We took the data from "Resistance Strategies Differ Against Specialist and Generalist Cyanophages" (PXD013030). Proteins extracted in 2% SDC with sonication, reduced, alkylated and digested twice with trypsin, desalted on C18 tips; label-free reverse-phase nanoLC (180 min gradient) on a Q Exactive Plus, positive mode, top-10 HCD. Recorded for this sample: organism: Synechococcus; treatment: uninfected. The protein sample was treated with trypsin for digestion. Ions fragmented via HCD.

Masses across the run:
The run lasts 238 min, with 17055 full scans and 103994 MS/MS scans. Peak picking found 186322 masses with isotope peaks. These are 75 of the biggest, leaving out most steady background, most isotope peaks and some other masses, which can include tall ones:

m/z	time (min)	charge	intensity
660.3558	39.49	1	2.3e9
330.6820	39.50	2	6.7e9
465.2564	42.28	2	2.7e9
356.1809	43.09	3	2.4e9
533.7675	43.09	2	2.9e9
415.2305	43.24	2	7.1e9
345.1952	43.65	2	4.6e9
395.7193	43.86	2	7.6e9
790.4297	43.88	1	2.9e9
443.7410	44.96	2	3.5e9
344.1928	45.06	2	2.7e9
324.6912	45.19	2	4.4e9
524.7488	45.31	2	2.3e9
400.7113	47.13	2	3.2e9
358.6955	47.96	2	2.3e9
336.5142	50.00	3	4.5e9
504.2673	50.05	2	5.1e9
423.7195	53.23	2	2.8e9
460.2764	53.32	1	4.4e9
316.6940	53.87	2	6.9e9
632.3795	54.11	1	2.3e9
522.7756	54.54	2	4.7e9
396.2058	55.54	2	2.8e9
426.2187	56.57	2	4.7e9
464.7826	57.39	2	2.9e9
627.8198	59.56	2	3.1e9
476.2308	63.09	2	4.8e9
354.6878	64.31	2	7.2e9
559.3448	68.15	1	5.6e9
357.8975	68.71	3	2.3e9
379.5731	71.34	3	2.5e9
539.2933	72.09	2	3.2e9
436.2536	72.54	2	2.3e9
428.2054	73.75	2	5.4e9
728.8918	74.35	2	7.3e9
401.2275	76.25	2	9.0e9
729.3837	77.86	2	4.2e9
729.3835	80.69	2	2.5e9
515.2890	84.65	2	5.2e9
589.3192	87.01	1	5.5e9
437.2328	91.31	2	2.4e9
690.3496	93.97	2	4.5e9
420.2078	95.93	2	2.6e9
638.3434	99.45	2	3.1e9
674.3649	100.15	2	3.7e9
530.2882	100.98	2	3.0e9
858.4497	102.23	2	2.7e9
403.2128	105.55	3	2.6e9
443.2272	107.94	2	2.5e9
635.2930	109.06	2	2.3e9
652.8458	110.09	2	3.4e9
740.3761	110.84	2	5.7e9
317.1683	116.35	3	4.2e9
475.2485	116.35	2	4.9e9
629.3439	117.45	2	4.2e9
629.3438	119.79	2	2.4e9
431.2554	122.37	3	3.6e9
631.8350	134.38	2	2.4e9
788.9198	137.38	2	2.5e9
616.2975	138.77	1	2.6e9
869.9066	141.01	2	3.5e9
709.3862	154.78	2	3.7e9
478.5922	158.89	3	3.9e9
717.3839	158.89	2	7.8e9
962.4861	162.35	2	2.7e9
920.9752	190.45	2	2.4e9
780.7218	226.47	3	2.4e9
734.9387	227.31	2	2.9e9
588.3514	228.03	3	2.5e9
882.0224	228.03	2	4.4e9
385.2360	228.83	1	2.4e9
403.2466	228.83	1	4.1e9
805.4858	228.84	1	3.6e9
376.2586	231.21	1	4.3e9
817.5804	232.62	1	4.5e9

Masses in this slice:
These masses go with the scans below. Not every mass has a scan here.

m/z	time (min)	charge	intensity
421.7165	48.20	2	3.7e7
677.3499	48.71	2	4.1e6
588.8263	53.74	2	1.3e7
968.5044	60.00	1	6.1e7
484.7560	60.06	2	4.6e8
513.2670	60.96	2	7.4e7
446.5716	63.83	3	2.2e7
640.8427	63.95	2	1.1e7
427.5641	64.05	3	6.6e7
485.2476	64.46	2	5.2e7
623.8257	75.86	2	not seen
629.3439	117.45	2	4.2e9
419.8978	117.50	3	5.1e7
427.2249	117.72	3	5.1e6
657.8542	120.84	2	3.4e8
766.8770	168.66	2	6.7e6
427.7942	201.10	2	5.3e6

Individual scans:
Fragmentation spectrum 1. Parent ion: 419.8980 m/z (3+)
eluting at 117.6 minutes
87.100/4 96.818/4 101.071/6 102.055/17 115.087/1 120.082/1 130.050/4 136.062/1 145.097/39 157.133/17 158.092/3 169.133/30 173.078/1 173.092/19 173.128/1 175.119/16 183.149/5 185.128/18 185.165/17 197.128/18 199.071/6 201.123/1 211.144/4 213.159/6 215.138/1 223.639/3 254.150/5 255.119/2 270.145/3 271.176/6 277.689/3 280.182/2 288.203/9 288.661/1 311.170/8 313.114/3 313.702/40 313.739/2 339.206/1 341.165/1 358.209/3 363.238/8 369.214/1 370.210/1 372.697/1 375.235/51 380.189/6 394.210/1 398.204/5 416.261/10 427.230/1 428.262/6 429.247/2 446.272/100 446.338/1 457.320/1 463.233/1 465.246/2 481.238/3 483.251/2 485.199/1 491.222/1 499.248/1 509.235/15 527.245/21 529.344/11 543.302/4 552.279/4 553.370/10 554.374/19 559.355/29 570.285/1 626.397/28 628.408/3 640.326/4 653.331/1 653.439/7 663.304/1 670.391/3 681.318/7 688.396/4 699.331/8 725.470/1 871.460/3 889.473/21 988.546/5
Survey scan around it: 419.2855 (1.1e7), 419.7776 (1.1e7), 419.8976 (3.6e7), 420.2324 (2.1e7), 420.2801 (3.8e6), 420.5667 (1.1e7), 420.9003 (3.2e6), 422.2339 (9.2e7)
Potential peptides:
* TAPVGGSELASLR (99%)
Ions assigned: 175.12 = y1; 288.20 = y2; 375.24 = y3; 446.27 = y4; 223.64 = y4++; 559.36 = y5; 280.18 = y5++; 688.40 = y6; 889.47 = y9; 988.55 = y10; 543.30 = y11++; 173.09 = b2; 270.15 = b3; 369.21 = b4; 483.25 = b6; 570.29 = b7; 699.33 = b8; 158.09 = y1-NH3; 271.18 = y2-NH3; 358.21 = y3-NH3; 428.26 = y4-H2O; 429.25 = y4-NH3; 670.39 = y6-H2O; 871.46 = y9-H2O; 465.25 = b6-H2O; 552.28 = b7-H2O; 681.32 = b8-H2O; 145.10 = a2; 157.13 = internal-LA-CO; 169.13 = internal-PV-CO; 173.13 = internal-SL-CO; 185.13 = internal-LA; 197.13 = internal-PV; 201.12 = internal-SL; 254.15 = internal-PVG; 311.17 = internal-PVGG; 398.20 = internal-PVGGS; 527.25 = internal-PVGGSE; 102.06 = imm E

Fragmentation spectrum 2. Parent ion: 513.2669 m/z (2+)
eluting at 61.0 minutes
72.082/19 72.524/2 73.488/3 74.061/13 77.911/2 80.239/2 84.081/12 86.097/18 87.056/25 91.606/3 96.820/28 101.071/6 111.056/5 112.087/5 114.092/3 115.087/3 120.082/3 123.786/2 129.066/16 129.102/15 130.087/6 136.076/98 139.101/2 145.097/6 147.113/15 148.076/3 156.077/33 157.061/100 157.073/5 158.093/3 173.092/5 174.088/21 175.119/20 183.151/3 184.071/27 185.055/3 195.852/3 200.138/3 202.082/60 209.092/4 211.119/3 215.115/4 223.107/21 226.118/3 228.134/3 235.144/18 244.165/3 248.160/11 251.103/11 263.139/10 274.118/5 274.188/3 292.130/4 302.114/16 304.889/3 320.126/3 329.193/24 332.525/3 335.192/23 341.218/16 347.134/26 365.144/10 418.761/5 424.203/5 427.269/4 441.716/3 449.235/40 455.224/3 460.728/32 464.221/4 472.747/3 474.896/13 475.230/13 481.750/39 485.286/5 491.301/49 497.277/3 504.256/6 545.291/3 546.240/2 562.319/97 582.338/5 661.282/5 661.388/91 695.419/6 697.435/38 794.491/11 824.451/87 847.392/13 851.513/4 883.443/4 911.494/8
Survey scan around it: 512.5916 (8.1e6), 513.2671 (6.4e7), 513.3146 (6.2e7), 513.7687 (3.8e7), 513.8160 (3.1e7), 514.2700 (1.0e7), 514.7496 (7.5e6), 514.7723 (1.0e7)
Potential peptides:
* (cam)-GSYVLNSTK (70%)
Ions assigned: 147.11 = y1; 248.16 = y2; 335.19 = y3; 449.24 = y4; 562.32 = y5; 661.39 = y6; 824.45 = y7; 202.08 = b2; 365.14 = b3; 129.10 = y1-H2O; 130.09 = y1-NH3; 545.29 = y5-NH3; 184.07 = b2-H2O; 347.13 = b3-H2O; 87.06 = a1; 174.09 = a2; 504.26 = p-H2O++; 200.14 = internal-LN-CO; 223.11 = internal-SY-CO; 228.13 = internal-LN; 235.14 = internal-YV-CO; 251.10 = internal-SY; 263.14 = internal-YV; 72.08 = imm V; 74.06 = imm T; 84.08 = imm K-NH3; 86.10 = imm L/I; 136.08 = imm Y

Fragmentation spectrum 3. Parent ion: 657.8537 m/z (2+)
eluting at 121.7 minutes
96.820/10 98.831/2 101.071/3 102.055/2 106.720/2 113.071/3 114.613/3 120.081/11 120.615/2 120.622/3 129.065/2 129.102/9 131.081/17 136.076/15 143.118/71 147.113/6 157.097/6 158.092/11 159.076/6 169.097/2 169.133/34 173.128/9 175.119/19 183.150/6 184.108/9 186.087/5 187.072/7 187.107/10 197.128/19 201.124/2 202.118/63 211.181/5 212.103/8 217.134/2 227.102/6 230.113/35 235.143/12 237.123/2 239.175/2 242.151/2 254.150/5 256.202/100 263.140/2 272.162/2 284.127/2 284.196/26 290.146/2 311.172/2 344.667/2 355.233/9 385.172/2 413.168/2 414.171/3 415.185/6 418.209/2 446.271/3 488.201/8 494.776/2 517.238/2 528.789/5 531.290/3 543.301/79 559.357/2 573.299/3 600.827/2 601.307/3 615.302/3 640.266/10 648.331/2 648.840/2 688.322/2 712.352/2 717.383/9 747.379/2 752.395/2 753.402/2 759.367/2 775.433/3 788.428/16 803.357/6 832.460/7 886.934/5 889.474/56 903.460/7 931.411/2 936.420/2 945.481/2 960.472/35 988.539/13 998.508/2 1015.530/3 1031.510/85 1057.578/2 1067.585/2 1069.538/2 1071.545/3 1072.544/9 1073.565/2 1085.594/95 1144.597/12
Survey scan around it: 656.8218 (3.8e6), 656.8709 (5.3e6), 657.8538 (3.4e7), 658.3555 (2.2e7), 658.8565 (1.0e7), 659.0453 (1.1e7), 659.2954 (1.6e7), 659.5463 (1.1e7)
Against scan 1, this peptide measures about 57.02 Da heavier. The peaks in common include that scan's y1, y4, y5, y9, y10 and y11++. Shifted by that mass: scan 1's b2 to 230.11.
Potential peptides:
* (cam)-TAPVGGSELASLR (70%)
Ions assigned: 175.12 = y1; 446.27 = y4; 559.36 = y5; 775.43 = y7; 832.46 = y8; 889.47 = y9; 988.54 = y10; 494.78 = y10++; 1085.59 = y11; 543.30 = y11++; 159.08 = b1; 230.11 = b2; 158.09 = y1-NH3; 1067.59 = y11-H2O; 212.10 = b2-H2O; 131.08 = a1; 202.12 = a2; 254.15 = internal-PVG; 272.16 = internal-LAS; 311.17 = internal-PVGG; 102.06 = imm E

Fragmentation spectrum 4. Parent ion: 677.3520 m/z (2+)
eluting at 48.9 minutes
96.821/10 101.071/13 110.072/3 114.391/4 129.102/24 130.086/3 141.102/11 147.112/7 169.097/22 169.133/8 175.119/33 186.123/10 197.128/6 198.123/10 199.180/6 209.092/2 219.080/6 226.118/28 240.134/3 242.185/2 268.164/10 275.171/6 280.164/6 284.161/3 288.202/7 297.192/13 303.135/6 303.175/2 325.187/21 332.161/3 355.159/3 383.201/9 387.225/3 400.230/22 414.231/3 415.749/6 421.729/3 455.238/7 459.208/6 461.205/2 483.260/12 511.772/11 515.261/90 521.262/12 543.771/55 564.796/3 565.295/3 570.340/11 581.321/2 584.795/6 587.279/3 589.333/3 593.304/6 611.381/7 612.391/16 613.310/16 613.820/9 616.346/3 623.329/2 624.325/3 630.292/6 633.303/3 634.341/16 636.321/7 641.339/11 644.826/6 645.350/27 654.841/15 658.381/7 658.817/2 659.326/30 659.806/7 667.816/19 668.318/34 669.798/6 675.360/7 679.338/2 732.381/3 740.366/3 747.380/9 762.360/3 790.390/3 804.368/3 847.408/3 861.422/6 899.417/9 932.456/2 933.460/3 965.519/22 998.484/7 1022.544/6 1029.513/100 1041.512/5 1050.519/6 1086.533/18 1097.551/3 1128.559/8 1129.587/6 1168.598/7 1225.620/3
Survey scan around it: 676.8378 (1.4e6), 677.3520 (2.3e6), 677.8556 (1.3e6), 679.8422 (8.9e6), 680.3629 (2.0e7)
Potential peptides:
* (cam)-APVPAADM(ox)KPGAR (85%)
Ions assigned: 175.12 = y1; 303.18 = y3; 400.23 = y4; 675.36 = y6; 790.39 = y7; 861.42 = y8; 932.46 = y9; 1029.51 = y10; 515.26 = y10++; 564.80 = y11++; 1225.62 = y12; 613.31 = y12++; 226.12 = b2; 325.19 = b3; 679.34 = b7; 383.20 = y4-NH3; 965.52 = y10-CH4SO; 483.26 = y10-CH4SO++; 581.32 = y12-CH4SO++; 101.07 = a1; 198.12 = a2; 297.19 = a3; 645.35 = p-CH4SO++; 240.13 = internal-PAA; 268.16 = internal-VPA; 355.16 = internal-PAAD; 630.29 = internal-PAADM(ox)K; 565.30 = y11++ M+1

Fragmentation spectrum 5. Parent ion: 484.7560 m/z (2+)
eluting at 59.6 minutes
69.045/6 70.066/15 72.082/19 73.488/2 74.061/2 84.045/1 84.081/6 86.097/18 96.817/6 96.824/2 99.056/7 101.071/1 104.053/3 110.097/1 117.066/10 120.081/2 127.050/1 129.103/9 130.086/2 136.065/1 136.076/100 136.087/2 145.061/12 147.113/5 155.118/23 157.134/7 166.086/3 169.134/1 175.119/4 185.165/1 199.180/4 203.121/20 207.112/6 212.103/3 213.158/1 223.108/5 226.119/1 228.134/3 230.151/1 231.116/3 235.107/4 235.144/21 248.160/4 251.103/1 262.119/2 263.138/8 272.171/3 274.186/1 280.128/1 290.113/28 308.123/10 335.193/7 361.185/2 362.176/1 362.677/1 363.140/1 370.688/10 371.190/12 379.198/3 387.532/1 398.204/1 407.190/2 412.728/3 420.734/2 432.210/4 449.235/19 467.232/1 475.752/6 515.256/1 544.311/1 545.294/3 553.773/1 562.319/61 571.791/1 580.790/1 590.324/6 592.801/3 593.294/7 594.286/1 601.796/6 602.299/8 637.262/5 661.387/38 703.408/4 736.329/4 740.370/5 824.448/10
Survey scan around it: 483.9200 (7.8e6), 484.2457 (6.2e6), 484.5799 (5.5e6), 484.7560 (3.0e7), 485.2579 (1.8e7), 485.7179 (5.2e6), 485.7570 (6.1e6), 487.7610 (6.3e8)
Potential peptides:
* GSYVLNSTK (99%)
Ions assigned: 147.11 = y1; 248.16 = y2; 335.19 = y3; 449.24 = y4; 562.32 = y5; 661.39 = y6; 824.45 = y7; 412.73 = y7++; 145.06 = b2; 308.12 = b3; 407.19 = b4; 129.10 = y1-H2O; 130.09 = y1-NH3; 230.15 = y2-H2O; 432.21 = y4-NH3; 544.31 = y5-H2O; 545.29 = y5-NH3; 127.05 = b2-H2O; 290.11 = b3-H2O; 117.07 = a2; 280.13 = a3; 379.20 = a4; 475.75 = p-H2O++; 185.17 = internal-VL-CO; 213.16 = internal-VL; 223.11 = internal-SY-CO; 228.13 = internal-LN; 235.14 = internal-YV-CO; 251.10 = internal-SY; 263.14 = internal-YV; 72.08 = imm V; 74.06 = imm T; 84.08 = imm K-NH3; 86.10 = imm L/I; 136.08 = imm Y

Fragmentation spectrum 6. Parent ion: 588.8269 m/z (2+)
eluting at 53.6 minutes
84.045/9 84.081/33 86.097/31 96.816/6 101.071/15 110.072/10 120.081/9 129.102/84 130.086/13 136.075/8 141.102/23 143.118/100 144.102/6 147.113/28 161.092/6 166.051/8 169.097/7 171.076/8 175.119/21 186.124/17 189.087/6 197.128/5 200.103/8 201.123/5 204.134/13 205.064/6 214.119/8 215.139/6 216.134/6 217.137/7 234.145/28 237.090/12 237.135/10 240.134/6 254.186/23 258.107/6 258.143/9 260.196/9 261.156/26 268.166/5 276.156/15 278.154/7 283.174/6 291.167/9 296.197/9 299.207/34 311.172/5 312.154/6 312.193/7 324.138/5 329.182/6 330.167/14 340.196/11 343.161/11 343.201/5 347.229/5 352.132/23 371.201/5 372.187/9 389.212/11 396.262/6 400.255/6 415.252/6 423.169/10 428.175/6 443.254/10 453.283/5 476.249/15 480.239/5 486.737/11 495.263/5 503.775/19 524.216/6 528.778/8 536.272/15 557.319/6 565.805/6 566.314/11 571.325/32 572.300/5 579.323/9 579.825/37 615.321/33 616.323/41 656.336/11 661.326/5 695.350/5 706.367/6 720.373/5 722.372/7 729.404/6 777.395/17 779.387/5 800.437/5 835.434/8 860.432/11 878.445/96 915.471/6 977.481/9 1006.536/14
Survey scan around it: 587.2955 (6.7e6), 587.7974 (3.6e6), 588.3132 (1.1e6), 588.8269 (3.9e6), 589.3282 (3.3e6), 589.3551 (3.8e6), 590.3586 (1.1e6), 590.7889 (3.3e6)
Potential peptides:
* (cam)-LKTATEELSK (85%)
Ions assigned: 147.11 = y1; 234.15 = y2; 347.23 = y3; 706.37 = y6; 777.40 = y7; 878.45 = y8; 1006.54 = y9; 503.78 = y9++; 299.21 = b2; 400.26 = b3; 129.10 = y1-H2O; 130.09 = y1-NH3; 216.13 = y2-H2O; 860.43 = y8-H2O; 495.26 = y9-NH3++; 453.28 = b4-H2O; 143.12 = a1; 579.83 = p-H2O++; 312.15 = internal-ELS-H2O; 330.17 = internal-ELS; 84.05 = imm E-H2O; 84.08 = imm K-NH3; 86.10 = imm L/I

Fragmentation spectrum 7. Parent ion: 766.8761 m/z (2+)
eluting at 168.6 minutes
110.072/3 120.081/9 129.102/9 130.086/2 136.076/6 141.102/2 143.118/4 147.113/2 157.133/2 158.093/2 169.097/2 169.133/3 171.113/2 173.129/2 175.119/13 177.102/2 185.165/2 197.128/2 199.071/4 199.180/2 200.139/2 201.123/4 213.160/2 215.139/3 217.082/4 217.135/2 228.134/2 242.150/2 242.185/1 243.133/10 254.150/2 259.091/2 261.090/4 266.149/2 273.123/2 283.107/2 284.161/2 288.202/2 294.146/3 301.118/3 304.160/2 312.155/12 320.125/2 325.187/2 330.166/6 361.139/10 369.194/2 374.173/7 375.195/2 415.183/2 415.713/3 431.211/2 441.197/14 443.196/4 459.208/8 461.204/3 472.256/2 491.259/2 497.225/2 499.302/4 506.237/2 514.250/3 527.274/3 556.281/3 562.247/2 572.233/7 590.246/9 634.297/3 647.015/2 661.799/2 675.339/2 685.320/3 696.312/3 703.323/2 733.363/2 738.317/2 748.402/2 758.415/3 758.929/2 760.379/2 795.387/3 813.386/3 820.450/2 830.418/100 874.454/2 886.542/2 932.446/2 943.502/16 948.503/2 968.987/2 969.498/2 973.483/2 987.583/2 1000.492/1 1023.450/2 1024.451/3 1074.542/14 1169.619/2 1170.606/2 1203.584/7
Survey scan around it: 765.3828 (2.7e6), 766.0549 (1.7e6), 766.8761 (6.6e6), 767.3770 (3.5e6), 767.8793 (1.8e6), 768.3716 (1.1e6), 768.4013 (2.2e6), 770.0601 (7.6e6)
Potential peptides:
* ESLEMIPVQMAER (99%)
Ions assigned: 175.12 = y1; 304.16 = y2; 375.20 = y3; 506.24 = y4; 634.30 = y5; 733.36 = y6; 830.42 = y7; 415.71 = y7++; 943.50 = y8; 472.26 = y8++; 1074.54 = y9; 1203.58 = y10; 217.08 = b2; 330.17 = b3; 459.21 = b4; 590.25 = b5; 158.09 = y1-NH3; 813.39 = y7-NH3; 199.07 = b2-H2O; 312.16 = b3-H2O; 441.20 = b4-H2O; 572.23 = b5-H2O; 685.32 = b6-H2O; 431.21 = a4; 169.13 = internal-PV-CO; 173.13 = internal-SL-CO; 197.13 = internal-PV; 200.14 = internal-VQ-CO; 201.12 = internal-SL; 215.14 = internal-LE-CO; 228.13 = internal-VQ; 243.13 = internal-LE; 261.09 = internal-EM; 325.19 = internal-PVQ; 374.17 = internal-LEM; 461.20 = internal-SLEM

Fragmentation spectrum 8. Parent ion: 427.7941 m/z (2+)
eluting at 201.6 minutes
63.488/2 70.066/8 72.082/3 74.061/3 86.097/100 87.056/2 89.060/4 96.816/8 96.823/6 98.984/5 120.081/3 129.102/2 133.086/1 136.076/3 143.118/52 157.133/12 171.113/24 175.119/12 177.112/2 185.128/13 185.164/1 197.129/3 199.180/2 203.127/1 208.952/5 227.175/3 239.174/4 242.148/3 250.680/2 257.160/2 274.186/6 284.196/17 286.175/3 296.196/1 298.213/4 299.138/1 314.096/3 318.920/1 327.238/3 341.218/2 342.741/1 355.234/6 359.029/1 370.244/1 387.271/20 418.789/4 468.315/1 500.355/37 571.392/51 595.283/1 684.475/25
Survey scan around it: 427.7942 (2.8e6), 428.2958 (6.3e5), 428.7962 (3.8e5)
Potential peptides:
* GLLALLVR (99%)
Ions assigned: 175.12 = y1; 274.19 = y2; 387.27 = y3; 500.36 = y4; 250.68 = y4++; 571.39 = y5; 684.48 = y6; 342.74 = y6++; 171.11 = b2; 284.20 = b3; 355.23 = b4; 468.32 = b5; 257.16 = y2-NH3; 370.24 = y3-NH3; 143.12 = a2; 327.24 = a4; 418.79 = p-H2O++; 157.13 = internal-LA-CO; 185.13 = internal-LA; 199.18 = internal-LL-CO; 227.18 = internal-LL; 298.21 = internal-LLA; 72.08 = imm V; 86.10 = imm L/I

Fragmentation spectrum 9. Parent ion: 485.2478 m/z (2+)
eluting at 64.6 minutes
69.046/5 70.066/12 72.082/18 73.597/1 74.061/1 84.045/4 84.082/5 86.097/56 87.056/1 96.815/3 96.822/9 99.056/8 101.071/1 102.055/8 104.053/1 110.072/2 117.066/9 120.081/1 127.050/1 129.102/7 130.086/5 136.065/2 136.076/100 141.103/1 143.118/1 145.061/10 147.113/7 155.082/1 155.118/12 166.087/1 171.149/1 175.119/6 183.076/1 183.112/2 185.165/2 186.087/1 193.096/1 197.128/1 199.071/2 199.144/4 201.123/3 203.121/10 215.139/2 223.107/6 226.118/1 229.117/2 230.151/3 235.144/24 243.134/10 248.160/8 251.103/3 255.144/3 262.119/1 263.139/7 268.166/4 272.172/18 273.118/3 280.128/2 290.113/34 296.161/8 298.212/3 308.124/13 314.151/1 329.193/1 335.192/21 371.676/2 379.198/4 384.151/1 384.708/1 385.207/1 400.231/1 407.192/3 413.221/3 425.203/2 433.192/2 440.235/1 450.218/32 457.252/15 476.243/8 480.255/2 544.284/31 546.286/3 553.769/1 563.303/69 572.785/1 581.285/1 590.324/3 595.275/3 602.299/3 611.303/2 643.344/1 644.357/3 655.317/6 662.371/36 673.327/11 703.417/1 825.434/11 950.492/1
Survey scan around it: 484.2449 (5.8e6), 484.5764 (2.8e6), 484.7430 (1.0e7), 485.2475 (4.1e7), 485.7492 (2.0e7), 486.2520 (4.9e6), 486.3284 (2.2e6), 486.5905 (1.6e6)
Against scan 5, the neutral mass is about 0.98 Da heavier. Recurring here: scan 5's b2, b3, b4, y1, y2 and y3. Moved by the same mass, divided by the ion's charge: that scan's y4 to 450.22, y5 to 563.30, y6 to 662.37, y7 to 825.43, y7++ to 413.22.
Potential peptides:
* GSYVLN(deam)STK (99%)
Ions assigned: 147.11 = y1; 248.16 = y2; 335.19 = y3; 450.22 = y4; 563.30 = y5; 662.37 = y6; 825.43 = y7; 413.22 = y7++; 145.06 = b2; 308.12 = b3; 407.19 = b4; 129.10 = y1-H2O; 130.09 = y1-NH3; 230.15 = y2-H2O; 433.19 = y4-NH3; 644.36 = y6-H2O; 127.05 = b2-H2O; 290.11 = b3-H2O; 117.07 = a2; 280.13 = a3; 379.20 = a4; 476.24 = p-H2O++; 201.12 = internal-LN(deam)-CO; 223.11 = internal-SY-CO; 229.12 = internal-LN(deam); 235.14 = internal-YV-CO; 251.10 = internal-SY; 263.14 = internal-YV; 72.08 = imm V; 74.06 = imm T; 84.08 = imm K-NH3; 86.10 = imm L/I; 136.08 = imm Y

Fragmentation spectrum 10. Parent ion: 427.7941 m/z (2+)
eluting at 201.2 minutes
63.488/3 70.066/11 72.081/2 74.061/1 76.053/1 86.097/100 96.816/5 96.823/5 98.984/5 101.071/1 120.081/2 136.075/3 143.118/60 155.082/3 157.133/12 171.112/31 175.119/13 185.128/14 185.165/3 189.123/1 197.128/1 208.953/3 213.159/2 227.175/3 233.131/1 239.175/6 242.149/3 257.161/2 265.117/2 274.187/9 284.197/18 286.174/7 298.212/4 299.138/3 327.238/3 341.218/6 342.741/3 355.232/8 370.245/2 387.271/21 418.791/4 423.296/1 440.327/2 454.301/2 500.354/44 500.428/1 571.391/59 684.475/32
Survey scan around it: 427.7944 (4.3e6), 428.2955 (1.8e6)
The same precursor as scan 8 and at about the same time. Shared peaks include that scan's b4, y1, y2, y3, y4, y5, y6 and y6++.
Potential peptides:
* GLLALLVR (99%)
Ions assigned: 175.12 = y1; 274.19 = y2; 387.27 = y3; 500.35 = y4; 571.39 = y5; 684.48 = y6; 342.74 = y6++; 171.11 = b2; 284.20 = b3; 355.23 = b4; 257.16 = y2-NH3; 370.25 = y3-NH3; 143.12 = a2; 327.24 = a4; 418.79 = p-H2O++; 157.13 = internal-LA-CO; 185.13 = internal-LA; 185.17 = internal-LV-CO; 213.16 = internal-LV; 227.18 = internal-LL; 298.21 = internal-LLA; 72.08 = imm V; 86.10 = imm L/I

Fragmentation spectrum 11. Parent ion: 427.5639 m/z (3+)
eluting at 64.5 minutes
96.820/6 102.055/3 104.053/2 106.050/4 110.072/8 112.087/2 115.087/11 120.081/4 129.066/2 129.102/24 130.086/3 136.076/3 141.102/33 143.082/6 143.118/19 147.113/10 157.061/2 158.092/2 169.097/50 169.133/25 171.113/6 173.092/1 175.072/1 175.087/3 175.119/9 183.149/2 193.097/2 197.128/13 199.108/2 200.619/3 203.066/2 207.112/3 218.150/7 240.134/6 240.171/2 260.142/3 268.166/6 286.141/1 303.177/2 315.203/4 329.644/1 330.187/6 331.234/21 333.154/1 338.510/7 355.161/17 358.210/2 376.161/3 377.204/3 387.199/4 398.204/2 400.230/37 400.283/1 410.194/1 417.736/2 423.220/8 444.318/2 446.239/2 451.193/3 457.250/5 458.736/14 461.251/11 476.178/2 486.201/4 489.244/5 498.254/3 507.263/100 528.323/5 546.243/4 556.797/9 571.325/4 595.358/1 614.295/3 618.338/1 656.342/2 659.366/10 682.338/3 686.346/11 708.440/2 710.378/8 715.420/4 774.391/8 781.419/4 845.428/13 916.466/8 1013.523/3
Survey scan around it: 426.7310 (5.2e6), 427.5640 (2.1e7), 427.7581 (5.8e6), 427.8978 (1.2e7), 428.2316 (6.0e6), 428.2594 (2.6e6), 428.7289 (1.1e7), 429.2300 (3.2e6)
Against scan 4, this peptide measures about 73.02 Da lighter. The peaks in common include that scan's y1, y3 and y4.
Potential peptides:
* APVPAADMKPGAR (99%)
Ions assigned: 175.12 = y1; 303.18 = y3; 400.23 = y4; 200.62 = y4++; 528.32 = y5; 659.37 = y6; 330.19 = y6++; 774.39 = y7; 845.43 = y8; 423.22 = y8++; 916.47 = y9; 458.74 = y9++; 1013.52 = y10; 507.26 = y10++; 338.51 = y10+++; 556.80 = y11++; 169.10 = b2; 268.17 = b3; 158.09 = y1-NH3; 498.25 = y10-H2O++; 141.10 = a2; 240.17 = a3; 115.09 = internal-AA-CO; 129.07 = internal-GA; 143.08 = internal-AA; 169.13 = internal-PV-CO; 197.13 = internal-PV; 240.13 = internal-PAA; 260.14 = internal-MK; 355.16 = internal-PAAD; 486.20 = internal-PAADM; 614.30 = internal-PAADMK; 104.05 = imm M; 112.09 = imm R-NH3

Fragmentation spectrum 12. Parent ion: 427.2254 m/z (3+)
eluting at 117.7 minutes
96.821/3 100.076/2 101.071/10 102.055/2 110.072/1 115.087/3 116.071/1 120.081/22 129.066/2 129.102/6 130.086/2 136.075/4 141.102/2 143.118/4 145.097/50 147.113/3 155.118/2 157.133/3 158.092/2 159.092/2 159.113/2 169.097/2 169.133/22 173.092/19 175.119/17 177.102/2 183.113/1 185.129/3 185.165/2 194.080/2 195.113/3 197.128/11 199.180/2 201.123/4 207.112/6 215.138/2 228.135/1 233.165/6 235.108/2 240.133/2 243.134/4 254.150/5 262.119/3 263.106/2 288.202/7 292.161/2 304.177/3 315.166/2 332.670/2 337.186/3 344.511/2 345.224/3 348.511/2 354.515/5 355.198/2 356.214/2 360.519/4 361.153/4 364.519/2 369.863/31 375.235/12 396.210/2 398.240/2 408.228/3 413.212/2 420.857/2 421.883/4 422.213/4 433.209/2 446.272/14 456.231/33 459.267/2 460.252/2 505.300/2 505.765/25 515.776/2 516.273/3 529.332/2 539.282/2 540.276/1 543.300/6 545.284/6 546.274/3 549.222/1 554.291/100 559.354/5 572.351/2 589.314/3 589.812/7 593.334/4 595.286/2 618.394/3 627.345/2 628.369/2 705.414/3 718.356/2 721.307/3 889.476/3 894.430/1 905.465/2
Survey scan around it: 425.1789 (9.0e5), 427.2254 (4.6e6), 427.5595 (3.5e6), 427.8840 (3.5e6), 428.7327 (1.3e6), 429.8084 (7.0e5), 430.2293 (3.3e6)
Relative to scan 1, the neutral mass is about 21.98 Da heavier. The peaks in common include scan 1's b2, y1, y2, y3, y4 and y5. Moved by the same mass, divided by the ion's charge: scan 1's b8 to 721.31, y11++ to 554.29.
Potential peptides:
* TAPVGGSELASLR plus a sodium ion in place of a proton (+21.982 Da), site not determined (90%)
Ions assigned: 175.12 = y1; 288.20 = y2; 375.24 = y3; 446.27 = y4; 559.35 = y5; 456.23 = y9++; 505.77 = y10++; 554.29 = y11++; 369.86 = y11+++; 589.81 = y12++; 173.09 = b2; 721.31 = b8; 158.09 = y1-NH3; 894.43 = y9-NH3; 545.28 = y11-H2O++; 408.23 = b5-H2O; 145.10 = a2; 141.10 = internal-AP-CO; 157.13 = internal-LA-CO; 169.10 = internal-AP; 169.13 = internal-PV-CO; 183.11 = internal-SL-H2O; 185.13 = internal-LA; 197.13 = internal-PV; 201.12 = internal-SL; 254.15 = internal-PVG

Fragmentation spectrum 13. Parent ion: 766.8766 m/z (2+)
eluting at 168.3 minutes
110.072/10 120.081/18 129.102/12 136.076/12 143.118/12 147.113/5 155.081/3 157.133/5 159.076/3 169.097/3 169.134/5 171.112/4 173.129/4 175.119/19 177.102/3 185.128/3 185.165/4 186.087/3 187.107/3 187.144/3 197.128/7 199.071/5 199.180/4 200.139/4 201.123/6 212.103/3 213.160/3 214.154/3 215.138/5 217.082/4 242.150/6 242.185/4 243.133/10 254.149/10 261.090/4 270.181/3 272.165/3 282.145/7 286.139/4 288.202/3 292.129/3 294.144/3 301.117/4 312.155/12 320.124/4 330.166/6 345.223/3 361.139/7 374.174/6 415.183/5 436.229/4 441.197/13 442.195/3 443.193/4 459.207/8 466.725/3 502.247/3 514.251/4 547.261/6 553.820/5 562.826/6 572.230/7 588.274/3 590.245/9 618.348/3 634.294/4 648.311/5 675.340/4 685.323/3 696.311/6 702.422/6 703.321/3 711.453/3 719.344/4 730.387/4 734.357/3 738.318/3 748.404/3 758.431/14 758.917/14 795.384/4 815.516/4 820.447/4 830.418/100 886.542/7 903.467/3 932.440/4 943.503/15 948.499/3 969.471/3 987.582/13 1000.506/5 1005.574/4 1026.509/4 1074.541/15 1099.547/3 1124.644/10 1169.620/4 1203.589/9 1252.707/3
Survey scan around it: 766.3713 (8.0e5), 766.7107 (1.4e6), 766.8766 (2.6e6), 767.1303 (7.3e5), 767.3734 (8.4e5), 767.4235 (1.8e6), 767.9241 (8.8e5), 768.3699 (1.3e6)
Same precursor as scan 7 and at about the same time. Recurring here: scan 7's b4, b5, y1, y5, y7, y8, y9 and y10.
Potential peptides:
* ESLEMIPVQMAER (99%)
Ions assigned: 175.12 = y1; 634.29 = y5; 830.42 = y7; 943.50 = y8; 1074.54 = y9; 1203.59 = y10; 217.08 = b2; 330.17 = b3; 459.21 = b4; 590.25 = b5; 199.07 = b2-H2O; 312.16 = b3-H2O; 441.20 = b4-H2O; 685.32 = b6-H2O; 374.17 = internal-LEM

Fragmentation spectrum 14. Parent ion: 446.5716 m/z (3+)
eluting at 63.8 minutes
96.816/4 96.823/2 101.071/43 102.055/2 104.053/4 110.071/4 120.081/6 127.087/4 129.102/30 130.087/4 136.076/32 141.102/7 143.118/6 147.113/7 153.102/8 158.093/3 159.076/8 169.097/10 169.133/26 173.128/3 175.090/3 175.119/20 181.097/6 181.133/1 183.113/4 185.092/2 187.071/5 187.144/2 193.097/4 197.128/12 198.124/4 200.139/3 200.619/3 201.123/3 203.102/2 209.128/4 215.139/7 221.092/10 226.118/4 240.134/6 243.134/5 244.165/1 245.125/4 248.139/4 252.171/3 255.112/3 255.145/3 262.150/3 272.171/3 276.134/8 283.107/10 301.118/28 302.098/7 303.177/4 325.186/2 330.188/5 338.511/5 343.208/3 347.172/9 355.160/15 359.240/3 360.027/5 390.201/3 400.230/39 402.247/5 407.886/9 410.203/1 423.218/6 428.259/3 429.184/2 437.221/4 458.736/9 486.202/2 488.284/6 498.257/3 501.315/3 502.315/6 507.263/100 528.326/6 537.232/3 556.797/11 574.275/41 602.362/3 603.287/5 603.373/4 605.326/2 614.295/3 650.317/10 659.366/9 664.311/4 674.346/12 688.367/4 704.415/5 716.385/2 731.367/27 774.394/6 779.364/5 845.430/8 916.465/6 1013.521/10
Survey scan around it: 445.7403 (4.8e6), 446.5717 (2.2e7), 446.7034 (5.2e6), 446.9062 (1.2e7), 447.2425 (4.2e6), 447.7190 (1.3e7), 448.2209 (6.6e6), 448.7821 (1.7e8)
Relative to scan 11, the neutral mass is about 57.02 Da heavier. Recurring here: scan 11's y8, y8++, y9, y9++, y10, y10++, y10+++ and y11++. Moved by the same mass: that scan's b2 to 226.12, b3 to 325.19.
Potential peptides:
* (cam)-APVPAADMKPGAR (85%)
Ions assigned: 175.12 = y1; 303.18 = y3; 400.23 = y4; 200.62 = y4++; 528.33 = y5; 659.37 = y6; 330.19 = y6++; 774.39 = y7; 845.43 = y8; 423.22 = y8++; 916.47 = y9; 458.74 = y9++; 1013.52 = y10; 507.26 = y10++; 338.51 = y10+++; 556.80 = y11++; 605.33 = y12++; 226.12 = b2; 325.19 = b3; 158.09 = y1-NH3; 498.26 = y10-H2O++; 101.07 = a1; 198.12 = a2; 240.13 = internal-PAA; 355.16 = internal-PAAD; 486.20 = internal-PAADM; 614.30 = internal-PAADMK; 104.05 = imm M

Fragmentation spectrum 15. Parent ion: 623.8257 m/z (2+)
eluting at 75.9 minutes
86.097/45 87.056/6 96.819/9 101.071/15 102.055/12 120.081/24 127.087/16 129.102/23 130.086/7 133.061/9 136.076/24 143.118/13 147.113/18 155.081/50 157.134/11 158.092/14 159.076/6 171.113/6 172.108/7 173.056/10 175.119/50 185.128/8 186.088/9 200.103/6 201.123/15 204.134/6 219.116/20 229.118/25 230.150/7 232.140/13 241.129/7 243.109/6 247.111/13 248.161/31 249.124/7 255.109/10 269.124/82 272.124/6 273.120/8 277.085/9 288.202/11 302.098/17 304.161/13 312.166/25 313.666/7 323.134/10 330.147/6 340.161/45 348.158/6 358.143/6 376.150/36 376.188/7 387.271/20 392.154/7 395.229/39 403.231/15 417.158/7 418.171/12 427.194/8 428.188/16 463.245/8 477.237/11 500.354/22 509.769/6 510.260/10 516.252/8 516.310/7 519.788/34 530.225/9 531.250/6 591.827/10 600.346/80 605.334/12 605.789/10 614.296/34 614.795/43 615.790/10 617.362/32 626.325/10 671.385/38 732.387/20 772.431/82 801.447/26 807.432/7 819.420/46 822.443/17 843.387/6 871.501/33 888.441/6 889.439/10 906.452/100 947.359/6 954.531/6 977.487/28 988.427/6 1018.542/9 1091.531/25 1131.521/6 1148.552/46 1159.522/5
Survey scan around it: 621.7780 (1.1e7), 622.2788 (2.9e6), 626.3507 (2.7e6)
Potential peptides:
* VEM(ox)VTAPAASVR (99%)
Ions assigned: 175.12 = y1; 600.35 = y6; 671.39 = y7; 772.43 = y8; 871.50 = y9; 1018.54 = y10; 509.77 = y10++; 229.12 = b2; 376.15 = b3; 158.09 = y1-NH3; 954.53 = y10-CH4SO; 358.14 = b3-H2O; 201.12 = a2; 348.16 = a3; 591.83 = p-CH4SO++; 102.06 = imm E

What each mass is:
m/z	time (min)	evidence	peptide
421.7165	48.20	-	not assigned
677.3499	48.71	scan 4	(cam)-APVPAADM(ox)KPGAR
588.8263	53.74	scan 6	(cam)-LKTATEELSK
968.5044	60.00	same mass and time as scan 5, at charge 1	GSYVLNSTK
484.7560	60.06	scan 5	GSYVLNSTK
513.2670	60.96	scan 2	(cam)-GSYVLNSTK (uncertain)
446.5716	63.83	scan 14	(cam)-APVPAADMKPGAR
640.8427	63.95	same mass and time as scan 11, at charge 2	APVPAADMKPGAR
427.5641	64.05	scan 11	APVPAADMKPGAR
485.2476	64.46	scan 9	GSYVLN(deam)STK
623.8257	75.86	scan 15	VEM(ox)VTAPAASVR
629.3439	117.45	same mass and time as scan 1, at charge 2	TAPVGGSELASLR
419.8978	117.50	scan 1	TAPVGGSELASLR
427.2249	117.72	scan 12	TAPVGGSELASLR, carrying a sodium ion in place of a proton (+21.982 Da) at an undetermined site
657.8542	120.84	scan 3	(cam)-TAPVGGSELASLR (uncertain)
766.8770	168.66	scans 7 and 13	ESLEMIPVQMAER
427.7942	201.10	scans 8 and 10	GLLALLVR